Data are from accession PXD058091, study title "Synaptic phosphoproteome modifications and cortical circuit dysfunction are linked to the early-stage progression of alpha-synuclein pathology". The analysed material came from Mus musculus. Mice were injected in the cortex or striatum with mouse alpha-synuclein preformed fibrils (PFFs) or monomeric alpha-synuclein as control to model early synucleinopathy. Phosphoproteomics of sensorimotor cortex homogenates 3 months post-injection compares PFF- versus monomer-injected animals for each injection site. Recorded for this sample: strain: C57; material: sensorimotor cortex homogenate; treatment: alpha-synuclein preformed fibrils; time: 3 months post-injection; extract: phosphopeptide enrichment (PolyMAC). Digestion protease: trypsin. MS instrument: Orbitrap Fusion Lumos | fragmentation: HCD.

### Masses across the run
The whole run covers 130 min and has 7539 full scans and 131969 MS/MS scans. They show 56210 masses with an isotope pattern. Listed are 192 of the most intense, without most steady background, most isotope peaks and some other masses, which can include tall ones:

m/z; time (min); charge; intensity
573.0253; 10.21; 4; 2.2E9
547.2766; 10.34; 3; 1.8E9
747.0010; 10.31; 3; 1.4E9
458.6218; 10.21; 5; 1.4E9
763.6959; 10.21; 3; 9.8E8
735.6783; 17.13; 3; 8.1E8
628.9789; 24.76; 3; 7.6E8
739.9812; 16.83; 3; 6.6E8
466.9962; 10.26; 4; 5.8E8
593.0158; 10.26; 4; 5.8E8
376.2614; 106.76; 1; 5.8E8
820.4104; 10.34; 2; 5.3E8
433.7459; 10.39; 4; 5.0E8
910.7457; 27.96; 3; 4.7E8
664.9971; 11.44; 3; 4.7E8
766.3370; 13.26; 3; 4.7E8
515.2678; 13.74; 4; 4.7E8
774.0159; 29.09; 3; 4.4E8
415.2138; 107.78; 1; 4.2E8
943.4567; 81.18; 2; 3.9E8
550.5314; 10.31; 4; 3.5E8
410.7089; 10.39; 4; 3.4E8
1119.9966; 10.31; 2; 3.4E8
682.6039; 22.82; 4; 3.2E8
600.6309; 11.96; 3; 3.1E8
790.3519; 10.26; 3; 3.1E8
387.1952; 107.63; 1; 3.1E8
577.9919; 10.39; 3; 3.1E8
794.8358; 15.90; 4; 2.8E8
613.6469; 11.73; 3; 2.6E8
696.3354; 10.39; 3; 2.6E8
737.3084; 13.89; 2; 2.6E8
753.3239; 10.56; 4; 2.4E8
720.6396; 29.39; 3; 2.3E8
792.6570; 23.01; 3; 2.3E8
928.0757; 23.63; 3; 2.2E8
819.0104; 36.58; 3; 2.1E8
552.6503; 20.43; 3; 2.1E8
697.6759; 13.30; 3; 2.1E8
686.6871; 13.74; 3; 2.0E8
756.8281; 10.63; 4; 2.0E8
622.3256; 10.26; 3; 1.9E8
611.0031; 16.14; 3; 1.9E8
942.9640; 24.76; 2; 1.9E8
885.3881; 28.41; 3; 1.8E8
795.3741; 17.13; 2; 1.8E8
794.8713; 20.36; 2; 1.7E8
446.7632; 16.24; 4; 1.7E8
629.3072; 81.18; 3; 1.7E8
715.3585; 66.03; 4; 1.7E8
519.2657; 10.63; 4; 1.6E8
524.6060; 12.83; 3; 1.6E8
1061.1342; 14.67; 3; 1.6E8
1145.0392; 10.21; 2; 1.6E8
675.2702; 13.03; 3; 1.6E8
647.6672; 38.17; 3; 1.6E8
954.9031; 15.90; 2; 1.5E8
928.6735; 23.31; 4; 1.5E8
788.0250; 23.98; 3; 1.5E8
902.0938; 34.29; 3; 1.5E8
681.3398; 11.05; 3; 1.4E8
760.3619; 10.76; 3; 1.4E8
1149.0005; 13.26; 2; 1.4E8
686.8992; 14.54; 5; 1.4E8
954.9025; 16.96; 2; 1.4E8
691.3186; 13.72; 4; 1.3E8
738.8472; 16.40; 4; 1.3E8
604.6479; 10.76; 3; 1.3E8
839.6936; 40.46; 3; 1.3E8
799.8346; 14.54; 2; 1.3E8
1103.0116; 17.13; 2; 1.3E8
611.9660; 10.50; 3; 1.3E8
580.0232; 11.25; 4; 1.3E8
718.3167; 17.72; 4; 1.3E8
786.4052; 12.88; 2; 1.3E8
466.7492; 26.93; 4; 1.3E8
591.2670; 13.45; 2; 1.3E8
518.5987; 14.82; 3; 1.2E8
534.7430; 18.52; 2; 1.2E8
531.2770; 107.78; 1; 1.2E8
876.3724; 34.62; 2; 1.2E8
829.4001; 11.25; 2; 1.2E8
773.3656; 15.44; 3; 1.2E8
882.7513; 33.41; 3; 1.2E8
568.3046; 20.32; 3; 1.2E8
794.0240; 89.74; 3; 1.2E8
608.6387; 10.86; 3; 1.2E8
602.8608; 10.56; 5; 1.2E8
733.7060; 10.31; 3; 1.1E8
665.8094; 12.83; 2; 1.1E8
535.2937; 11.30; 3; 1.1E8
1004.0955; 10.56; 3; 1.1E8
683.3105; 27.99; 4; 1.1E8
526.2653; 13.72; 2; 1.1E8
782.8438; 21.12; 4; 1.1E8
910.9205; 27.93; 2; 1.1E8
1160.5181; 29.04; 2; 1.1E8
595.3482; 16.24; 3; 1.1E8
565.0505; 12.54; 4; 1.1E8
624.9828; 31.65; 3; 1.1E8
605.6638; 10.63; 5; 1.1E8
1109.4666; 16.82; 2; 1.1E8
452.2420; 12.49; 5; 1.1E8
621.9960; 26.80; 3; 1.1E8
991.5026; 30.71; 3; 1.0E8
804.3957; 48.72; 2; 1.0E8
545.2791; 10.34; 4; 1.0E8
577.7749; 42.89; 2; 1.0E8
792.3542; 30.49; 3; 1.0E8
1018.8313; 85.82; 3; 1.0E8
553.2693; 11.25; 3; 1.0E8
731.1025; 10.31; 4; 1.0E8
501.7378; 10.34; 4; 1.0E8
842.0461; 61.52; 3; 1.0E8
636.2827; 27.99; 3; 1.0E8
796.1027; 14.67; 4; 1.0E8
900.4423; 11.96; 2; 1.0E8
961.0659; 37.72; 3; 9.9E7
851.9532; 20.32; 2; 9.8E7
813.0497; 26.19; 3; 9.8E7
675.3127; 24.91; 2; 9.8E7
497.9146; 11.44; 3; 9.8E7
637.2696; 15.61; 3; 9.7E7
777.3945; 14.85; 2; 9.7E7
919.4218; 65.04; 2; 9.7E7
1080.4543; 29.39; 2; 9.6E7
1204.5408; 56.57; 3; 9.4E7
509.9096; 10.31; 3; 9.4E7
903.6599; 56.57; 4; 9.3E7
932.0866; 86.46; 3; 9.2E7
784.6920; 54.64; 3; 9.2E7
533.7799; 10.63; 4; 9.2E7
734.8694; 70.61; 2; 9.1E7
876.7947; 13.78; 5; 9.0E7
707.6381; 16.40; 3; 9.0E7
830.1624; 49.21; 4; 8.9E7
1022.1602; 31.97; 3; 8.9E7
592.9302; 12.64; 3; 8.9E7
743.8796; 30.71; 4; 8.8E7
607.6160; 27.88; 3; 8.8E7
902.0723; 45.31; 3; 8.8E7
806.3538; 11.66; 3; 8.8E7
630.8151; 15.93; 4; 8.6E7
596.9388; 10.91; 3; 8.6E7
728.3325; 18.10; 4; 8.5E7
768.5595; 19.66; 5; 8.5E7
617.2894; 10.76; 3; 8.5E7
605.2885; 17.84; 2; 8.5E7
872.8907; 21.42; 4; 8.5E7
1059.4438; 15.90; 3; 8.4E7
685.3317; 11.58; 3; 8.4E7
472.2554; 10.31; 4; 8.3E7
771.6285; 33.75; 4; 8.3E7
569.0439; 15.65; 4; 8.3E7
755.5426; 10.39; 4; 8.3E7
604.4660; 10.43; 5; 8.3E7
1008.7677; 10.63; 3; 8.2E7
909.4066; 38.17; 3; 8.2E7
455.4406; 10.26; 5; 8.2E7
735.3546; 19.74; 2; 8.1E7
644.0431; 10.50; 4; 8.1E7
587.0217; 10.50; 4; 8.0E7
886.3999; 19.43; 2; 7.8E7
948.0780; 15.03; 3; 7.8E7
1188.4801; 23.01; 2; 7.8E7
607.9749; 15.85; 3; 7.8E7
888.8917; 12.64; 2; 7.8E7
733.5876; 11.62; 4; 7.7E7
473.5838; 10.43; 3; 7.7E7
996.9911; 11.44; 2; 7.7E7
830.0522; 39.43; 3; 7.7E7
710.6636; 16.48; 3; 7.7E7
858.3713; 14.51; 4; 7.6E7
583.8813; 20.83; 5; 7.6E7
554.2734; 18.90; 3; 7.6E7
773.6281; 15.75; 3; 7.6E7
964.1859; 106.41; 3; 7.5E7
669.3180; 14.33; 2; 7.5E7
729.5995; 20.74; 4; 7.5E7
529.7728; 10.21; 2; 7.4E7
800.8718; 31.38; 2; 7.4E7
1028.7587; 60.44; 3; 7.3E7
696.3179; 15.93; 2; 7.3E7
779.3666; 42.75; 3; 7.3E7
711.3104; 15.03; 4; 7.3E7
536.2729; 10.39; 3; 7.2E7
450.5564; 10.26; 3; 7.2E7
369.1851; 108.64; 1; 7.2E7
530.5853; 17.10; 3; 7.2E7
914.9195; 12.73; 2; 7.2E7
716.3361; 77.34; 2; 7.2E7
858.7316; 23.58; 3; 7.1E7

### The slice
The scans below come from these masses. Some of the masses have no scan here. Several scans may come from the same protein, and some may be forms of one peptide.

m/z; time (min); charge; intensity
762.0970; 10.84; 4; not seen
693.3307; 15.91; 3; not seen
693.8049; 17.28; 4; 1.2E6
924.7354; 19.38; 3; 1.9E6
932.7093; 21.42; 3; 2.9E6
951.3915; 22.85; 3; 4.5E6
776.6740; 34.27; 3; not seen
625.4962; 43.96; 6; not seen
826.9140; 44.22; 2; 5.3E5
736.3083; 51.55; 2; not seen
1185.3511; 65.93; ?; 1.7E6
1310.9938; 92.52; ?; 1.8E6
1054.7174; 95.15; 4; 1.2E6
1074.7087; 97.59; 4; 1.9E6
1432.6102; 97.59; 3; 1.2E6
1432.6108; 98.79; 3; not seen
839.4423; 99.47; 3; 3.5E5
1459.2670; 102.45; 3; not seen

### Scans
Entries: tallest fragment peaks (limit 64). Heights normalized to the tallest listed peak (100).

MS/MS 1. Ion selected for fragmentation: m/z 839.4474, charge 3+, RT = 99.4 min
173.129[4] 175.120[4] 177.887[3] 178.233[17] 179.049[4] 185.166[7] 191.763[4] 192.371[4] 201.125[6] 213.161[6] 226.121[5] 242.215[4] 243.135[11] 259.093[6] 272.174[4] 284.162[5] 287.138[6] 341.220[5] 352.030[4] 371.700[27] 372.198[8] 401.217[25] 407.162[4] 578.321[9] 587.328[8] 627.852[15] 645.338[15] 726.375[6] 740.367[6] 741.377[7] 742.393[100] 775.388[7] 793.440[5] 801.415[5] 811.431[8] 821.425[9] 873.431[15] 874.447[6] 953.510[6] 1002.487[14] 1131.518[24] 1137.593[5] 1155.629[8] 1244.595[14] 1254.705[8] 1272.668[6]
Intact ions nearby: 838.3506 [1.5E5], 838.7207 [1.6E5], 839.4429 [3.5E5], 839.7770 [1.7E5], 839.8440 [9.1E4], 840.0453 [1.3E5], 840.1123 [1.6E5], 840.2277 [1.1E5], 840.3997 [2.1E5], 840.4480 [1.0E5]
Matches:
- LSTVASTDILATVLEEMPPFPER [90%]
Source protein: AP-2 complex subunit alpha-2 (Ap2a2, P17427)
Peaks accounted for: y6 = 742.39, y6^2 = 371.70, y3 = 401.22, y9 = 1131.52, y7 = 873.43, y5 = 645.34, y10 = 1244.60, y8 = 1002.49, internal-LE = 243.14, b12-H2O = 1155.63, b13-H2O = 1254.71, b8 = 775.39, internal-VL-CO = 185.17, internal-EE = 259.09, b2 = 201.13, internal-VL = 213.16, y2-NH3 = 287.14, b3-H2O = 284.16, a2 = 173.13, y1 = 175.12

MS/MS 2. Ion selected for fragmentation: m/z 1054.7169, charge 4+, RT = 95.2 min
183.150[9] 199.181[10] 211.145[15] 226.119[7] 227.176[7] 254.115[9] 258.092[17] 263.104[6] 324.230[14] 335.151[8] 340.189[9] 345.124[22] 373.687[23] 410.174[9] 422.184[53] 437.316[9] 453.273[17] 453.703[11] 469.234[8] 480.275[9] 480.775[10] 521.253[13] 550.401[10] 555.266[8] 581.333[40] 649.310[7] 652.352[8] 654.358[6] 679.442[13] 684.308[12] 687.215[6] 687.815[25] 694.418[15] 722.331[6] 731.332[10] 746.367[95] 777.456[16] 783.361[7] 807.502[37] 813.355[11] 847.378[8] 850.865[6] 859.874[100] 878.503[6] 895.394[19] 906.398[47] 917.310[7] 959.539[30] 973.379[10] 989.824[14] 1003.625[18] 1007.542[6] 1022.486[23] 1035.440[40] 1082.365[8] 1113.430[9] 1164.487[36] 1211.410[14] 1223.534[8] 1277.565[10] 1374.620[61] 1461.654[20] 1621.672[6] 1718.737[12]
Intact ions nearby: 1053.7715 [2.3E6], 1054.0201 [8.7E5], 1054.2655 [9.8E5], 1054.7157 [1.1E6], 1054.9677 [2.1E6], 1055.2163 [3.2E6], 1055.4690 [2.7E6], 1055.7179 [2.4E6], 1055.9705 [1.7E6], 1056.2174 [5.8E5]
Matches:
- LIPLLEQPVTEDDS(ph)EEEFFDAPC(cam)SPLEEC(cam)PQVSC(cam)R [75%]
- LIPLLEQPVT(ph)EDDSEEEFFDAPC(cam)SPLEEC(cam)PQVSC(cam)R [20%]
These differ only in where the modification sits.
Source protein: Intermembrane lipid transfer protein VPS13A (Vps13a, Q5H8C4)
Peaks accounted for (top candidate): y14^2 = 859.87, y6 = 746.37, y11 = 1374.62, y3 = 422.18, y7 = 906.40, internal-PLLEQ = 581.33, y8 = 1035.44, b7 = 807.50, y9 = 1164.49, y11^2 = 687.82, y6^2 = 373.69, internal-PC(cam)S = 345.12, y12 = 1461.65, y15^2 = 895.39, b9 = 1003.63, internal-PC(cam) = 258.09, internal-PLLE = 453.27, internal-IP = 211.15, b3 = 324.23, b6 = 679.44, y4 = 521.25, y14 = 1718.74, internal-PC(cam)SPLE = 684.31, y7^2 = 453.70, b5 = 550.40, y12^2 = 731.33, a2 = 199.18, y10 = 1277.57, b4 = 437.32, internal-IP-CO = 183.15, internal-FFD = 410.17, internal-PLE = 340.19, y2 = 335.15, internal-PLEE = 469.23, internal-PC(cam)SPL = 555.27, internal-QP = 226.12, b2 = 227.18, y5 = 649.31, y14-H2O^2 = 850.87, y13 = 1621.67, internal-FD = 263.10, y12-H2O^2 = 722.33

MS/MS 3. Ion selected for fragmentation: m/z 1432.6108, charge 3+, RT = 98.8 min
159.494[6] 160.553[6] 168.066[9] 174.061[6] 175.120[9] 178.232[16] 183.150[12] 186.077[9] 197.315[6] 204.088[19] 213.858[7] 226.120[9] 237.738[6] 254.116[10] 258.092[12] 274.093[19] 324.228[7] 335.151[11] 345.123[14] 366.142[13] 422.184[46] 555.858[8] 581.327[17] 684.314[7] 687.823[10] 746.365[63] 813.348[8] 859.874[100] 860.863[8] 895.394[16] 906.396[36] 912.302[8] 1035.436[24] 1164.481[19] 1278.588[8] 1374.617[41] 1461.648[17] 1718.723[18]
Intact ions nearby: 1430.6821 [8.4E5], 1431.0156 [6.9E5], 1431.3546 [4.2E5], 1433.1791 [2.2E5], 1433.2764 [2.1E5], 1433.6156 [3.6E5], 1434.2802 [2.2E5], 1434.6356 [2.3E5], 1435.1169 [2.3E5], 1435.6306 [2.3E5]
Matches:
- LIPLLEQPVT(ph)EDDS(ph)EEEFFDAPC(cam)SPLEEC(cam)PQVSC(cam)R [90%]
Source protein: Intermembrane lipid transfer protein VPS13A (Vps13a, Q5H8C4)
Peaks accounted for: y14^2 = 859.87, y6 = 746.37, y3 = 422.18, y11 = 1374.62, y7 = 906.40, y8 = 1035.44, y9 = 1164.48, y14 = 1718.72, y12 = 1461.65, y15^2 = 895.39, internal-PC(cam)S = 345.12, internal-PC(cam) = 258.09, y2 = 335.15, y1 = 175.12, internal-QP = 226.12, b3 = 324.23

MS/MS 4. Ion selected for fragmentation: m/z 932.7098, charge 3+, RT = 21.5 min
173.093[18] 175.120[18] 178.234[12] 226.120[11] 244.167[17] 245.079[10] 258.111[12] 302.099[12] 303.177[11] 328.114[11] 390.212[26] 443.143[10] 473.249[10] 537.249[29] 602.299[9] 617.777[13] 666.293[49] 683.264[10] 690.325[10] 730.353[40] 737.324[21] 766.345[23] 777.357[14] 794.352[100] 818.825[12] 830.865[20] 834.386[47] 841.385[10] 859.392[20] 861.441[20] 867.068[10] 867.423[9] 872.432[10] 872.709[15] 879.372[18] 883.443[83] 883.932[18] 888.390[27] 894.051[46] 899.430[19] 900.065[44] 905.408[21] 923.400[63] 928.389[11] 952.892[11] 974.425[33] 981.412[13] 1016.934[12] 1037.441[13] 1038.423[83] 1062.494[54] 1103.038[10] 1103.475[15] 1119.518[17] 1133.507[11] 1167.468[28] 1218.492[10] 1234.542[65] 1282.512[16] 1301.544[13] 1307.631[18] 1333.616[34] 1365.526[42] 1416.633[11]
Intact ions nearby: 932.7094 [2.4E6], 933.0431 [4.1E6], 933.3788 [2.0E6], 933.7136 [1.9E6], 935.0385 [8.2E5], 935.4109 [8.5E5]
Matches:
- KLSSNC(cam)SGVEGDVT(ph)DEDEGAEM(ox)SQR [99%]
Source protein: Inactive phospholipase C-like protein 2 (Plcl2, Q8K394)
Peaks accounted for: y7 = 794.35, y9 = 1038.42, b12 = 1234.54, y8 = 923.40, b10 = 1062.49, y5 = 666.29, b8 = 834.39, y12-H3PO4 = 1365.53, y7-CH4SO = 730.35, b13 = 1333.62, y9-CH4SO = 974.43, y4 = 537.25, y10 = 1167.47, y3 = 390.21, b15-H3PO4^2 = 766.35, y6 = 737.32, b16-H3PO4^2 = 830.87, y8-CH4SO = 859.39, y1 = 175.12, b11 = 1119.52, y10-CH4SO = 1103.48, b7 = 777.36, b12^2 = 617.78, b19-H3PO4^2 = 981.41, internal-EGA = 258.11, internal-EGD = 302.10, b20-H3PO4^2 = 1016.93, y15-H3PO4^2 = 818.83, b18-H3PO4^2 = 952.89, y2 = 303.18, y4-CH4SO = 473.25, internal-DE = 245.08, b6 = 690.33, y12-H3PO4^2 = 683.26, y11-CH4SO = 1218.49

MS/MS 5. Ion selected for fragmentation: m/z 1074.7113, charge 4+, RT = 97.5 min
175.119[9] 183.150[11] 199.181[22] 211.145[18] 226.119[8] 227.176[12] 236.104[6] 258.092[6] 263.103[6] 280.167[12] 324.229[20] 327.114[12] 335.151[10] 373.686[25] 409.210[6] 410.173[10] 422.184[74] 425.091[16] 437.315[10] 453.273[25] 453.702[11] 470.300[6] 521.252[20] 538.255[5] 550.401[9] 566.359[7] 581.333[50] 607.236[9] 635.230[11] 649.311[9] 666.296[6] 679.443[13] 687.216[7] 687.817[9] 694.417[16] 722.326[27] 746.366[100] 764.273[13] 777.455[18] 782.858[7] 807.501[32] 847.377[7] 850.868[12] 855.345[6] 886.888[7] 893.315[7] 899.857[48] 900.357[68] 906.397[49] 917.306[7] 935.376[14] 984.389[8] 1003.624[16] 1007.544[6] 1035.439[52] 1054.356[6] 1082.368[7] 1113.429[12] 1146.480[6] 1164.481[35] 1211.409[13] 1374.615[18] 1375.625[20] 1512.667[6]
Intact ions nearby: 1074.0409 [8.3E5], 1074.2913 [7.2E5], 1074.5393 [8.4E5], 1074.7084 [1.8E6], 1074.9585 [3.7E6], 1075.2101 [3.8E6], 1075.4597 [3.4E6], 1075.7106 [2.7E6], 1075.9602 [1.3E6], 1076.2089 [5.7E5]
The same neutral mass as scan 3, at another charge. A modification may sit on another residue here, which would move the fragments between the two sites. Recurring here: that scan's y1, y2, y3, y6, y7, y8, y9 and y11.
Matches:
- LIPLLEQPVTEDDS(ph)EEEFFDAPC(cam)S(ph)PLEEC(cam)PQVSC(cam)R [75%]
- LIPLLEQPVT(ph)EDDSEEEFFDAPC(cam)S(ph)PLEEC(cam)PQVSC(cam)R [20%]
These differ only in where the modification sits.
Source protein: Intermembrane lipid transfer protein VPS13A (Vps13a, Q5H8C4)
Peaks accounted for (top candidate): y6 = 746.37, y3 = 422.18, y14^2+i = 900.36, y8 = 1035.44, internal-PLLEQ = 581.33, y7 = 906.40, y14^2 = 899.86, y9 = 1164.48, b7 = 807.50, y12-H3PO4^2 = 722.33, y6^2 = 373.69, internal-PLLE = 453.27, a2 = 199.18, b3 = 324.23, y4 = 521.25, y11+i = 1375.63, y11 = 1374.62, internal-IP = 211.15, b9 = 1003.62, internal-PC(cam)S(ph) = 425.09, y15^2 = 935.38, internal-PC(cam)S(ph)PLE = 764.27, b6 = 679.44, y14-H3PO4^2 = 850.87, b2 = 227.18, internal-IP-CO = 183.15, internal-PC(cam)S(ph)PL = 635.23, y7^2 = 453.70, y2 = 335.15, b4 = 437.32, internal-FFD = 410.17, y11^2 = 687.82, b5 = 550.40, y5 = 649.31, y1 = 175.12, internal-QP = 226.12, internal-PC(cam) = 258.09, internal-FD = 263.10, y9-H2O = 1146.48

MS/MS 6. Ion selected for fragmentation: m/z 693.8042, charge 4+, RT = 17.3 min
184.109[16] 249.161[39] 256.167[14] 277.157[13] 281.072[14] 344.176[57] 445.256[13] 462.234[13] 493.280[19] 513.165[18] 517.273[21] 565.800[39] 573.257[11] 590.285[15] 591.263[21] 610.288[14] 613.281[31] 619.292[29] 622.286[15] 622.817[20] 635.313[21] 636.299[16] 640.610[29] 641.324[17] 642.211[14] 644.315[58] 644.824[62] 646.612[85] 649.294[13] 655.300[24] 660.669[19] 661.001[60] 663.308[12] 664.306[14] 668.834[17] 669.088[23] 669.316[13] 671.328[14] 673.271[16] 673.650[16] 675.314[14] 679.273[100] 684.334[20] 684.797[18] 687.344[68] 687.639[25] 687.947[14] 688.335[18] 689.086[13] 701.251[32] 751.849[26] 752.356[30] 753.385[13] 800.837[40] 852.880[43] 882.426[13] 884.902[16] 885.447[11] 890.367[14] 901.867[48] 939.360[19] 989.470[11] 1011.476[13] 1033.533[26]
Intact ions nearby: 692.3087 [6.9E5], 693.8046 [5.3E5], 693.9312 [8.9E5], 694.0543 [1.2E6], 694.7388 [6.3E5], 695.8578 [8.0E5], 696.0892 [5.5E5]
Matches:
- AKPAAQSEEETATS(ph)PAAS(ph)PTPQSAER [15%]
- AKPAAQS(ph)EEETATS(ph)PAASPTPQSAER [10%]
- AKPAAQS(ph)EEETATSPAAS(ph)PTPQSAER [10%]
- something else [65%]
These differ only in where the modification sits.
Source protein: Eukaryotic translation initiation factor 3 subunit B (Eif3b, Q8JZQ9), if the peptide is right
Peaks accounted for (top candidate): y6 = 687.34, y6^2 = 344.18, y4 = 462.23, y8 = 885.45

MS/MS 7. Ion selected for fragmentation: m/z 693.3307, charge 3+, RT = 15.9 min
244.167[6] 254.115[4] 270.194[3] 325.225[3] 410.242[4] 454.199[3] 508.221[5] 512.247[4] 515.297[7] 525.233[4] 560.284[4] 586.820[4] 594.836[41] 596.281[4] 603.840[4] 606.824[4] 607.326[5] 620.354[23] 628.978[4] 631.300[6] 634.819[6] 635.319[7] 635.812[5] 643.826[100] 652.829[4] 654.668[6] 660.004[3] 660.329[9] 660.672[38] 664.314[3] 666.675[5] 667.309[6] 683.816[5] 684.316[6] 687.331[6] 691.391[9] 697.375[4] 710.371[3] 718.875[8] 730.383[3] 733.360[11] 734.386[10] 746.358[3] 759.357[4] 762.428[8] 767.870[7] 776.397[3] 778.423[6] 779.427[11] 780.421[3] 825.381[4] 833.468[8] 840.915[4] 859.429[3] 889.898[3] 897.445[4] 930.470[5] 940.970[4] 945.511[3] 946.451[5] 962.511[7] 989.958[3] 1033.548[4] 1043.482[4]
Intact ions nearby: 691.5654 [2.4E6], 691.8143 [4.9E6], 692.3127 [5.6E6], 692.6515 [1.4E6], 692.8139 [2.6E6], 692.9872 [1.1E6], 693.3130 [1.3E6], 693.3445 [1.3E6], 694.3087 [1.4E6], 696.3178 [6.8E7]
Matches:
- S(ph)PSQEPSAPGKAEAVGEQAR selected as M+2 [35%]
- SPS(ph)QEPSAPGKAEAVGEQAR selected as M+2 [30%]
- something else [35%]
These differ only in where the modification sits.
Source protein: Eukaryotic translation initiation factor 3 subunit B (Eif3b, Q8JZQ9), if the peptide is right
Peaks accounted for (top candidate): y15^2 = 734.39, y12^2+i = 607.33, y9 = 930.47, y18-H2O^2 = 897.45, y5 = 560.28, y12^2 = 606.82, b3-H3PO4 = 254.12, parent-H3PO4^3 = 660.00, y8 = 859.43, y7 = 730.38

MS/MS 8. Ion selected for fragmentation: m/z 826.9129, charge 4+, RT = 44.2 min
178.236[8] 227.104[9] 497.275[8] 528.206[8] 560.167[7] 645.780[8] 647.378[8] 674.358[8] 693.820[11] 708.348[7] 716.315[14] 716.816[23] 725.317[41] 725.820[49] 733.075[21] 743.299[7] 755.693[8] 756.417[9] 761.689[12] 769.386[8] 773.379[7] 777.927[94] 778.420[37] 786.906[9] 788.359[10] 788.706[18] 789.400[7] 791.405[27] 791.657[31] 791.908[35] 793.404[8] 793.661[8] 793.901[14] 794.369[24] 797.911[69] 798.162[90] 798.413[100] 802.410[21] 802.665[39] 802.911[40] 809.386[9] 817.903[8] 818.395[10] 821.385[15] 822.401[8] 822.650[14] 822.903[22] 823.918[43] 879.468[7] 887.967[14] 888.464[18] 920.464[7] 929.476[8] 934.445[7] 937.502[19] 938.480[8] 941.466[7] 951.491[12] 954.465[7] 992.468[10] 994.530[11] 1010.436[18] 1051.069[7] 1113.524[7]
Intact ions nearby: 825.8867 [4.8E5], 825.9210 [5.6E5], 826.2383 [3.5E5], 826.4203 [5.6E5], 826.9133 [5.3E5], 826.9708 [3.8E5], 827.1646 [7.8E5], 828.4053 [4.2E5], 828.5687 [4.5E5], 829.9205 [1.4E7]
Matches:
- TSSDHTNPTS(ph)PLLVKPSDLSEENKINSSVK [70%]
- TSSDHTNPT(ph)SPLLVKPSDLSEENKINSSVK [15%]
- something else [15%]
These differ only in where the modification sits.
Source protein: RalBP1-associated Eps domain-containing protein 1 (Reps1, O54916)
Peaks accounted for (top candidate): y15^2 = 823.92, parent-H3PO4^4+2i = 802.91, parent-H3PO4^4+i = 802.67, b13^2+i = 716.82, parent-NH3^4+i = 822.90, parent-H3PO4^4 = 802.41, y20^3 = 733.08, y17^2 = 937.50, y16^2+i = 888.46, b15-NH3^2 = 821.39, y16^2 = 887.97, b13^2 = 716.32, parent-NH3^4 = 822.65, y6 = 647.38, parent-H2O^4 = 822.40, y12^2 = 674.36, b5 = 528.21, b7 = 743.30

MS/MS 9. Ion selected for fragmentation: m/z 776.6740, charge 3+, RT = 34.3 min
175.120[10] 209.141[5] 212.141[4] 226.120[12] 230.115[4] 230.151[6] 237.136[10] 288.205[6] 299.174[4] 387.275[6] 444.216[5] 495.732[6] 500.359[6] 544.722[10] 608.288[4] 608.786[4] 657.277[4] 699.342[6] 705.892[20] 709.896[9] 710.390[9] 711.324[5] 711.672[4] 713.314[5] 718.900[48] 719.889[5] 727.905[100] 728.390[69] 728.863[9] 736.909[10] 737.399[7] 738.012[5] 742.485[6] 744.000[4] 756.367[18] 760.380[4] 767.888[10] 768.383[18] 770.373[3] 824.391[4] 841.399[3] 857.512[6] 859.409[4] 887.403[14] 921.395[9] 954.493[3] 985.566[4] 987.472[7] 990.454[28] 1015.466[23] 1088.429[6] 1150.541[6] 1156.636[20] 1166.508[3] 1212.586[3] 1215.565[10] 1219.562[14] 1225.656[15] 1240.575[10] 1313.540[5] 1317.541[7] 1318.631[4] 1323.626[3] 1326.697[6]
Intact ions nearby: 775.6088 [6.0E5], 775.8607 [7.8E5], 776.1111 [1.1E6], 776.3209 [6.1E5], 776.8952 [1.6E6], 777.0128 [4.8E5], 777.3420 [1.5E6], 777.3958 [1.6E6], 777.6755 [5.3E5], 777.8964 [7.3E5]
Matches:
- DRTAPSAGMQPQPS(ph)LC(cam)SSAMR [35%]
- DRTAPSAGMQPQPSLC(cam)S(ph)SAMR [30%]
- DRTAPSAGMQPQPSLC(cam)SS(ph)AMR [20%]
These differ only in where the modification sits.
Source protein: calcium/calmodulin-dependent protein kinase (Camk2g, A0A2I3BQP6)
Peaks accounted for (top candidate): y9-H3PO4 = 990.45, b10 = 1015.47, b8 = 756.37, b9 = 887.40, y11-H3PO4 = 1215.57, y1 = 175.12, b12 = 1240.58, y9^2 = 544.72, a10 = 987.47, y9 = 1088.43, b7 = 699.34, y9-H3PO4^2 = 495.73, y11 = 1313.54, b4 = 444.22, y11^2 = 657.28, y11-H3PO4^2+i = 608.79, y11-H3PO4^2 = 608.29, parent-H3PO4^3 = 744.00, a9 = 859.41, y7 = 824.39, b15-H3PO4^2 = 760.38, a12 = 1212.59

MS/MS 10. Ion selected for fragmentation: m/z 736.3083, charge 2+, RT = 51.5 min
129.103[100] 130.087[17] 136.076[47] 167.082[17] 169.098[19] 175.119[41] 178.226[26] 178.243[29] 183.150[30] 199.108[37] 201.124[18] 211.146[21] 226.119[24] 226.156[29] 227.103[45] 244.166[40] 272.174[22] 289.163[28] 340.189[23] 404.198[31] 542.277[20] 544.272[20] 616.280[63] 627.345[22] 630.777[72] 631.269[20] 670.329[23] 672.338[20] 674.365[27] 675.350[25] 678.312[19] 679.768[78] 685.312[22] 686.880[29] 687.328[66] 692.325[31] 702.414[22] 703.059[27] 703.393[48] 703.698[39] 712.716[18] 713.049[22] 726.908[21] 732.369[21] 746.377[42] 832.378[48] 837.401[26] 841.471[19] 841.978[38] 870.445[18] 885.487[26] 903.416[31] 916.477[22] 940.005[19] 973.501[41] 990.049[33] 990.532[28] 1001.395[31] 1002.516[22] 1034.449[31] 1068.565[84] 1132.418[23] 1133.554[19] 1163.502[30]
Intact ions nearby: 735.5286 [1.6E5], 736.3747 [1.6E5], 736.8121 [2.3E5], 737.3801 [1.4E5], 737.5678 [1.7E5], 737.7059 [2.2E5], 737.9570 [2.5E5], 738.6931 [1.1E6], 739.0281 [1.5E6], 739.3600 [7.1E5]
Matches:
- LPEMAFS(ph)PDC(cam)PK [99%]
Source protein: Ubiquitin-like modifier-activating enzyme ATG7 (Atg7, Q9D906)
Peaks accounted for: y1-H2O = 129.10, y11^2 = 679.77, y11-H3PO4^2 = 630.78, parent-H3PO4^2 = 687.33, y5 = 616.28, y7-H3PO4 = 832.38, y2 = 244.17, y8 = 1001.40, y8-H3PO4 = 903.42, y9-H3PO4 = 1034.45, y3 = 404.20, a2 = 183.15, y10-H3PO4 = 1163.50, y2-H2O = 226.16, y9 = 1132.42, b3 = 340.19, y6-H3PO4 = 685.31, b2 = 211.15, b5 = 542.28, y1-NH3 = 130.09

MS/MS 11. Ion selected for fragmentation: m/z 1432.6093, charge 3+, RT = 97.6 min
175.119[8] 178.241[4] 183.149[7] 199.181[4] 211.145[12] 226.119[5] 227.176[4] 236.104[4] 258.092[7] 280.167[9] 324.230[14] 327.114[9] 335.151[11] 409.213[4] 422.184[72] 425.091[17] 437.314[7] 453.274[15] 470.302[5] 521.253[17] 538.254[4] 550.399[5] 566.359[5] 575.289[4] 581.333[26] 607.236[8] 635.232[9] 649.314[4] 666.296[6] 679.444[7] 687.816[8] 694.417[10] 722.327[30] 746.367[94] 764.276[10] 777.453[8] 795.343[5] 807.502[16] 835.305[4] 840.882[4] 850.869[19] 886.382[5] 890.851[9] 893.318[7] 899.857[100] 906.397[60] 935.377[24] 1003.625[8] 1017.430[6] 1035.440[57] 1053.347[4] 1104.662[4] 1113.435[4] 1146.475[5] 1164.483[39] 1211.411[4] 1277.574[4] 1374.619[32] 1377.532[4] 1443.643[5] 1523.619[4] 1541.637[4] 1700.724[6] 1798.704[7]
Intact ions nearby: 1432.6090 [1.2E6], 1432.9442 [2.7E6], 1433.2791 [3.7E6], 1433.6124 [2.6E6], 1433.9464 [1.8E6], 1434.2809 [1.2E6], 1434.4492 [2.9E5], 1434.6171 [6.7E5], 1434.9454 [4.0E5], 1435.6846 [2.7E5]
The same precursor as scan 3. A modification may sit on another residue here, which would move the fragments between the two sites. Recurring here: scan 3's y1, y2, y3, y6, y7, y8, y9 and y11.
Matches:
- LIPLLEQPVTEDDS(ph)EEEFFDAPC(cam)S(ph)PLEEC(cam)PQVSC(cam)R [80%]
- LIPLLEQPVT(ph)EDDSEEEFFDAPC(cam)S(ph)PLEEC(cam)PQVSC(cam)R [15%]
These differ only in where the modification sits.
Source protein: Intermembrane lipid transfer protein VPS13A (Vps13a, Q5H8C4)
Peaks accounted for (top candidate): y14^2 = 899.86, y6 = 746.37, y3 = 422.18, y7 = 906.40, y8 = 1035.44, y9 = 1164.48, y11 = 1374.62, y12-H3PO4^2 = 722.33, internal-PLLEQ = 581.33, y15^2 = 935.38, y14-H3PO4^2 = 850.87, y4 = 521.25, internal-PC(cam)S(ph) = 425.09, b7 = 807.50, internal-PLLE = 453.27, b3 = 324.23, internal-IP = 211.15, y2 = 335.15, internal-PC(cam)S(ph)PLE = 764.28, internal-PC(cam)S(ph)PL = 635.23, y14-H2O^2 = 890.85, y11^2 = 687.82, b9 = 1003.63, y1 = 175.12, b4 = 437.31, internal-PC(cam) = 258.09, y14 = 1798.70, internal-IP-CO = 183.15, b6 = 679.44, y14-H3PO4 = 1700.72, y8-H2O = 1017.43, y12-H3PO4 = 1443.64, y15-H3PO4^2 = 886.38, internal-QP = 226.12, y9-H2O = 1146.48, b5 = 550.40, y5 = 649.31, a2 = 199.18, b2 = 227.18, y12-H2O = 1523.62, y10 = 1277.57

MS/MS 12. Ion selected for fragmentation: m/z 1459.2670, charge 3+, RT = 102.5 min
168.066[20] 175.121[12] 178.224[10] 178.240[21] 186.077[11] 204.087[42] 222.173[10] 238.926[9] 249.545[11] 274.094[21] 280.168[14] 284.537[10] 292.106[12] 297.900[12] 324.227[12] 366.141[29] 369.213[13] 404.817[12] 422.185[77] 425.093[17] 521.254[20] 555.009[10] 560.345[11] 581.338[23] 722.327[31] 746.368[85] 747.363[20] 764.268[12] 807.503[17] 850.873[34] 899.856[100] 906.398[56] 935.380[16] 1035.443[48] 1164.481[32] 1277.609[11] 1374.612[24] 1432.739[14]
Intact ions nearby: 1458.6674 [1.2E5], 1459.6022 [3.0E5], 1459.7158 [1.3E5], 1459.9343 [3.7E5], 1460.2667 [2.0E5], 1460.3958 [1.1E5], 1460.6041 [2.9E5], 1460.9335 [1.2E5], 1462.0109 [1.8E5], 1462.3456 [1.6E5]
Compared with scan 3, this peptide measures about 79.97 Da heavier. The peaks in common include that scan's b3, y1, y3, y6, y7, y8, y9 and y11. Moved by the same mass, divided by the ion's charge: scan 3's y14^2 to 899.86, y15^2 to 935.38.
Matches:
- LIPLLEQPVT(ph)EDDS(ph)EEEFFDAPC(cam)S(ph)PLEEC(cam)PQVSC(cam)R [75%]
- something else [25%]
Source protein: Intermembrane lipid transfer protein VPS13A (Vps13a, Q5H8C4), if the peptide is right
Peaks accounted for: y14^2 = 899.86, y6 = 746.37, y3 = 422.19, y7 = 906.40, y8 = 1035.44, y14-H3PO4^2 = 850.87, y9 = 1164.48, y12-H3PO4^2 = 722.33, y11 = 1374.61, y4 = 521.25, internal-PC(cam)S(ph) = 425.09, b7 = 807.50, y15^2 = 935.38, internal-PC(cam)S(ph)PLE = 764.27, b3 = 324.23, y1 = 175.12

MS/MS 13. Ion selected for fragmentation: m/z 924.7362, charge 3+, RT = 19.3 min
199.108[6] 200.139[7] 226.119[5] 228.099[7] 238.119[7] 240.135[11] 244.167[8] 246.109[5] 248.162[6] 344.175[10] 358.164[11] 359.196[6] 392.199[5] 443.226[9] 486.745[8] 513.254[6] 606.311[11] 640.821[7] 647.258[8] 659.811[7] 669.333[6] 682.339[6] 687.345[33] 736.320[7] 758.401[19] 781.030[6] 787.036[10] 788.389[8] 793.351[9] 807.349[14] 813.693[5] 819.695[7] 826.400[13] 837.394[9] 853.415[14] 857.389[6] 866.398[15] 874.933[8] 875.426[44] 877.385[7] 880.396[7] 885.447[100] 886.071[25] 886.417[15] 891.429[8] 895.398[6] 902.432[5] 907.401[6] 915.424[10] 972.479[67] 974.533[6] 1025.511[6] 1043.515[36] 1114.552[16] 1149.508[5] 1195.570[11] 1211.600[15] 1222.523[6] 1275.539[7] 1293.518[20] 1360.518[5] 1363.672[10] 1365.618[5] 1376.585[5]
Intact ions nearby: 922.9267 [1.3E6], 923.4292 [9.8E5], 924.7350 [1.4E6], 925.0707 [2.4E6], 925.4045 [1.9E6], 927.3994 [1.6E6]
Matches:
- AKPAAQS(ph)EEETATS(ph)PAASPTPQSAER [60%]
- AKPAAQSEEET(ph)ATS(ph)PAASPTPQSAER [15%]
- AKPAAQS(ph)EEETAT(ph)SPAASPTPQSAER [5%]
- something else [20%]
These differ only in where the modification sits.
Source protein: Eukaryotic translation initiation factor 3 subunit B (Eif3b, Q8JZQ9), if the peptide is right
Peaks accounted for (top candidate): y8 = 885.45, y9 = 972.48, y10 = 1043.52, y6 = 687.35, y11 = 1114.55, y12 = 1211.60, y12^2 = 606.31, internal-PAA = 240.14, b12-H3PO4 = 1195.57, y6^2 = 344.18, y8^2 = 443.23, y9^2 = 486.75, y7 = 788.39, b2 = 200.14, y13-H3PO4^2 = 640.82, b12-H2O = 1275.54, internal-PT = 199.11, b18-H3PO4^2 = 895.40, y10-H2O^2 = 513.25, b11 = 1222.52, y6-H2O = 669.33, y10-H2O = 1025.51, b13-H2O = 1376.59, internal-PQ = 226.12

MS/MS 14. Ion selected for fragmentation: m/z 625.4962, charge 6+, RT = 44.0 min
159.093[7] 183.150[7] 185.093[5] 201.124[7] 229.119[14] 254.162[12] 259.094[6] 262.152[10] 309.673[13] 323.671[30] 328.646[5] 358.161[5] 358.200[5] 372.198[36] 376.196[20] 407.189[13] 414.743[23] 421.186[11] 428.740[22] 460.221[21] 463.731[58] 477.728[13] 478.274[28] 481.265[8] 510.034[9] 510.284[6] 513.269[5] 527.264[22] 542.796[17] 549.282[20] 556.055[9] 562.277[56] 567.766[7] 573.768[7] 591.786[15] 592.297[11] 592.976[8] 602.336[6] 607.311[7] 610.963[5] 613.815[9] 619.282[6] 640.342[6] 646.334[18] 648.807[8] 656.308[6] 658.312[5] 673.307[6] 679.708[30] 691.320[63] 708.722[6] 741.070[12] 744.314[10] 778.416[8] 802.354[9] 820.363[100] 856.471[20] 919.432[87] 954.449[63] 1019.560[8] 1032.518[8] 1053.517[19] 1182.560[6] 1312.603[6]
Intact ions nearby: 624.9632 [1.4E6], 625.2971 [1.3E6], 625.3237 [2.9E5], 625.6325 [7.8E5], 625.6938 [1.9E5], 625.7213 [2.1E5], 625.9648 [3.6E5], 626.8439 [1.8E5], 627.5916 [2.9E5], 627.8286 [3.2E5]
Matches: not identified

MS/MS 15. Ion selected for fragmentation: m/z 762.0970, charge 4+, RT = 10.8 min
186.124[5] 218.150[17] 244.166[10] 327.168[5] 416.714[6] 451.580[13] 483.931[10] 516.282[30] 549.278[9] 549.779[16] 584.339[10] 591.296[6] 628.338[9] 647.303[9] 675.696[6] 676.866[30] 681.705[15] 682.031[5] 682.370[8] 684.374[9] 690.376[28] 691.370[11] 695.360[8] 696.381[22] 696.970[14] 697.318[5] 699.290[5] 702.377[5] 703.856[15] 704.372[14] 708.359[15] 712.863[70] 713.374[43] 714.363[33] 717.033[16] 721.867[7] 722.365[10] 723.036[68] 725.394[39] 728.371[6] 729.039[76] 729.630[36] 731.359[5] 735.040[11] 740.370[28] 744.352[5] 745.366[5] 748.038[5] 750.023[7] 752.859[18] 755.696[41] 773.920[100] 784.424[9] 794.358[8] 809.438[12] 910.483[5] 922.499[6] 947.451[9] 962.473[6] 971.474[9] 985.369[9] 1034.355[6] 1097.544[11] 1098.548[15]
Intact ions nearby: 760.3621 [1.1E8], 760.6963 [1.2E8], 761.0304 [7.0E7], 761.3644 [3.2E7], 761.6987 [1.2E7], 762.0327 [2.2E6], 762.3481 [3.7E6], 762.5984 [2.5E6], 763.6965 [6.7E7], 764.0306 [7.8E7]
Matches:
- QRS(ph)HSGTS(ph)PDNTAPPPPPPRPQPSHSR [20%]
- QRSHS(ph)GTS(ph)PDNTAPPPPPPRPQPSHSR [15%]
- QRS(ph)HS(ph)GTSPDNTAPPPPPPRPQPSHSR [5%]
- QRSHSGT(ph)S(ph)PDNTAPPPPPPRPQPSHSR [5%]
- something else [55%]
These differ only in where the modification sits.
Source protein: RalBP1-associated Eps domain-containing protein 1 (Reps1, O54916), if the peptide is right
Peaks accounted for (top candidate): y14^2 = 773.92, y13^2 = 725.39, y12^2 = 676.87, y14^3 = 516.28, y12^3 = 451.58, y15^2 = 809.44, y13^3 = 483.93, y11^2 = 628.34

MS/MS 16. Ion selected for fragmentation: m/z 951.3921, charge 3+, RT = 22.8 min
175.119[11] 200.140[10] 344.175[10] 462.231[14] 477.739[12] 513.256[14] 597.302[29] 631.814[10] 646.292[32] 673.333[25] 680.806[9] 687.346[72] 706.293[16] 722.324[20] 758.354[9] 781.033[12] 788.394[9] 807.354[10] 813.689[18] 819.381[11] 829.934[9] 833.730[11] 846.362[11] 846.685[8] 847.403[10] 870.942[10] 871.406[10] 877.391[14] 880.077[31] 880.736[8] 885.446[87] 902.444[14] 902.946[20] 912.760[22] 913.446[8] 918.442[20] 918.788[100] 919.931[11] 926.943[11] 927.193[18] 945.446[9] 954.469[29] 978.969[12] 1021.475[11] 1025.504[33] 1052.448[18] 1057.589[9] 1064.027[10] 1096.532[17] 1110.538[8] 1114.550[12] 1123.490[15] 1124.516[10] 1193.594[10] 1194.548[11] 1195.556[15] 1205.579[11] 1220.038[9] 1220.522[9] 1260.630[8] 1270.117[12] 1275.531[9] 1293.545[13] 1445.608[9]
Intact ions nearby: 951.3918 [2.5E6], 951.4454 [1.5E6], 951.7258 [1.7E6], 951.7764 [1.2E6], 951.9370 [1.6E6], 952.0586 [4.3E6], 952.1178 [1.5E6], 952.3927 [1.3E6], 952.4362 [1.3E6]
Matches:
- AKPAAQS(ph)EEETATS(ph)PAAS(ph)PTPQSAER [75%]
- AKPAAQSEEET(ph)ATS(ph)PAAS(ph)PTPQSAER [10%]
- something else [15%]
These differ only in where the modification sits.
Source protein: Eukaryotic translation initiation factor 3 subunit B (Eif3b, Q8JZQ9)
Peaks accounted for (top candidate): y8 = 885.45, y6 = 687.35, y10-H3PO4 = 1025.50, y12^2 = 646.29, y12-H3PO4^2 = 597.30, y9-H3PO4 = 954.47, y9 = 1052.45, y11-H3PO4 = 1096.53, b12-H3PO4 = 1195.56, y10 = 1123.49, y4 = 462.23, y10-H3PO4^2 = 513.26, b12 = 1293.55, y9-H3PO4^2 = 477.74, y1 = 175.12, y12-H3PO4 = 1193.59, b11-H3PO4 = 1124.52, y6^2 = 344.18, b2 = 200.14, b12-H2O = 1275.53, y13-H3PO4^2 = 680.81, y7 = 788.39

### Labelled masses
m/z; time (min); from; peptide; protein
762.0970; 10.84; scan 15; QRS(ph)HSGTS(ph)PDNTAPPPPPPRPQPSHSR (only a guess); Reps1, if the peptide is right
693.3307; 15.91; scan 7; S(ph)PSQEPSAPGKAEAVGEQAR selected as M+2 (only a guess); Eif3b, if the peptide is right
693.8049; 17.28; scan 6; AKPAAQSEEETATS(ph)PAAS(ph)PTPQSAER (only a guess); Eif3b, if the peptide is right
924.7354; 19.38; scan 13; AKPAAQS(ph)EEETATS(ph)PAASPTPQSAER (uncertain); Eif3b, if the peptide is right
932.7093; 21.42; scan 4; KLSSNC(cam)SGVEGDVT(ph)DEDEGAEM(ox)SQR; Plcl2
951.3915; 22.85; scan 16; AKPAAQS(ph)EEETATS(ph)PAAS(ph)PTPQSAER (site uncertain); Eif3b
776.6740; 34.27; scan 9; DRTAPSAGMQPQPS(ph)LC(cam)SSAMR (site uncertain); Camk2g
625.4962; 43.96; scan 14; unlabelled; -
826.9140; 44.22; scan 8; TSSDHTNPTS(ph)PLLVKPSDLSEENKINSSVK (site uncertain); Reps1
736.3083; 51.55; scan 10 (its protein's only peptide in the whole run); LPEMAFS(ph)PDC(cam)PK; Atg7 (rests on one peptide)
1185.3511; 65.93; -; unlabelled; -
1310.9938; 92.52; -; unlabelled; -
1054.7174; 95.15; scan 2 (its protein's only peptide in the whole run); LIPLLEQPVTEDDS(ph)EEEFFDAPC(cam)SPLEEC(cam)PQVSC(cam)R (site uncertain); Vps13a (rests on one peptide)
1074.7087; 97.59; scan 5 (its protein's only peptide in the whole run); LIPLLEQPVTEDDS(ph)EEEFFDAPC(cam)S(ph)PLEEC(cam)PQVSC(cam)R (site uncertain); Vps13a (rests on one peptide)
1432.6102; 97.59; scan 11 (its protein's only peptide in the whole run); LIPLLEQPVTEDDS(ph)EEEFFDAPC(cam)S(ph)PLEEC(cam)PQVSC(cam)R (site uncertain); Vps13a (rests on one peptide)
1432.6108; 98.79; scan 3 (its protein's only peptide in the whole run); LIPLLEQPVT(ph)EDDS(ph)EEEFFDAPC(cam)SPLEEC(cam)PQVSC(cam)R; Vps13a (rests on one peptide)
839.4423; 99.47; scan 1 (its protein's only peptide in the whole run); LSTVASTDILATVLEEMPPFPER; Ap2a2 (rests on one peptide)
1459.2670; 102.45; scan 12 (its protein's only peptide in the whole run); LIPLLEQPVT(ph)EDDS(ph)EEEFFDAPC(cam)S(ph)PLEEC(cam)PQVSC(cam)R (uncertain); Vps13a, if the peptide is right (rests on one peptide)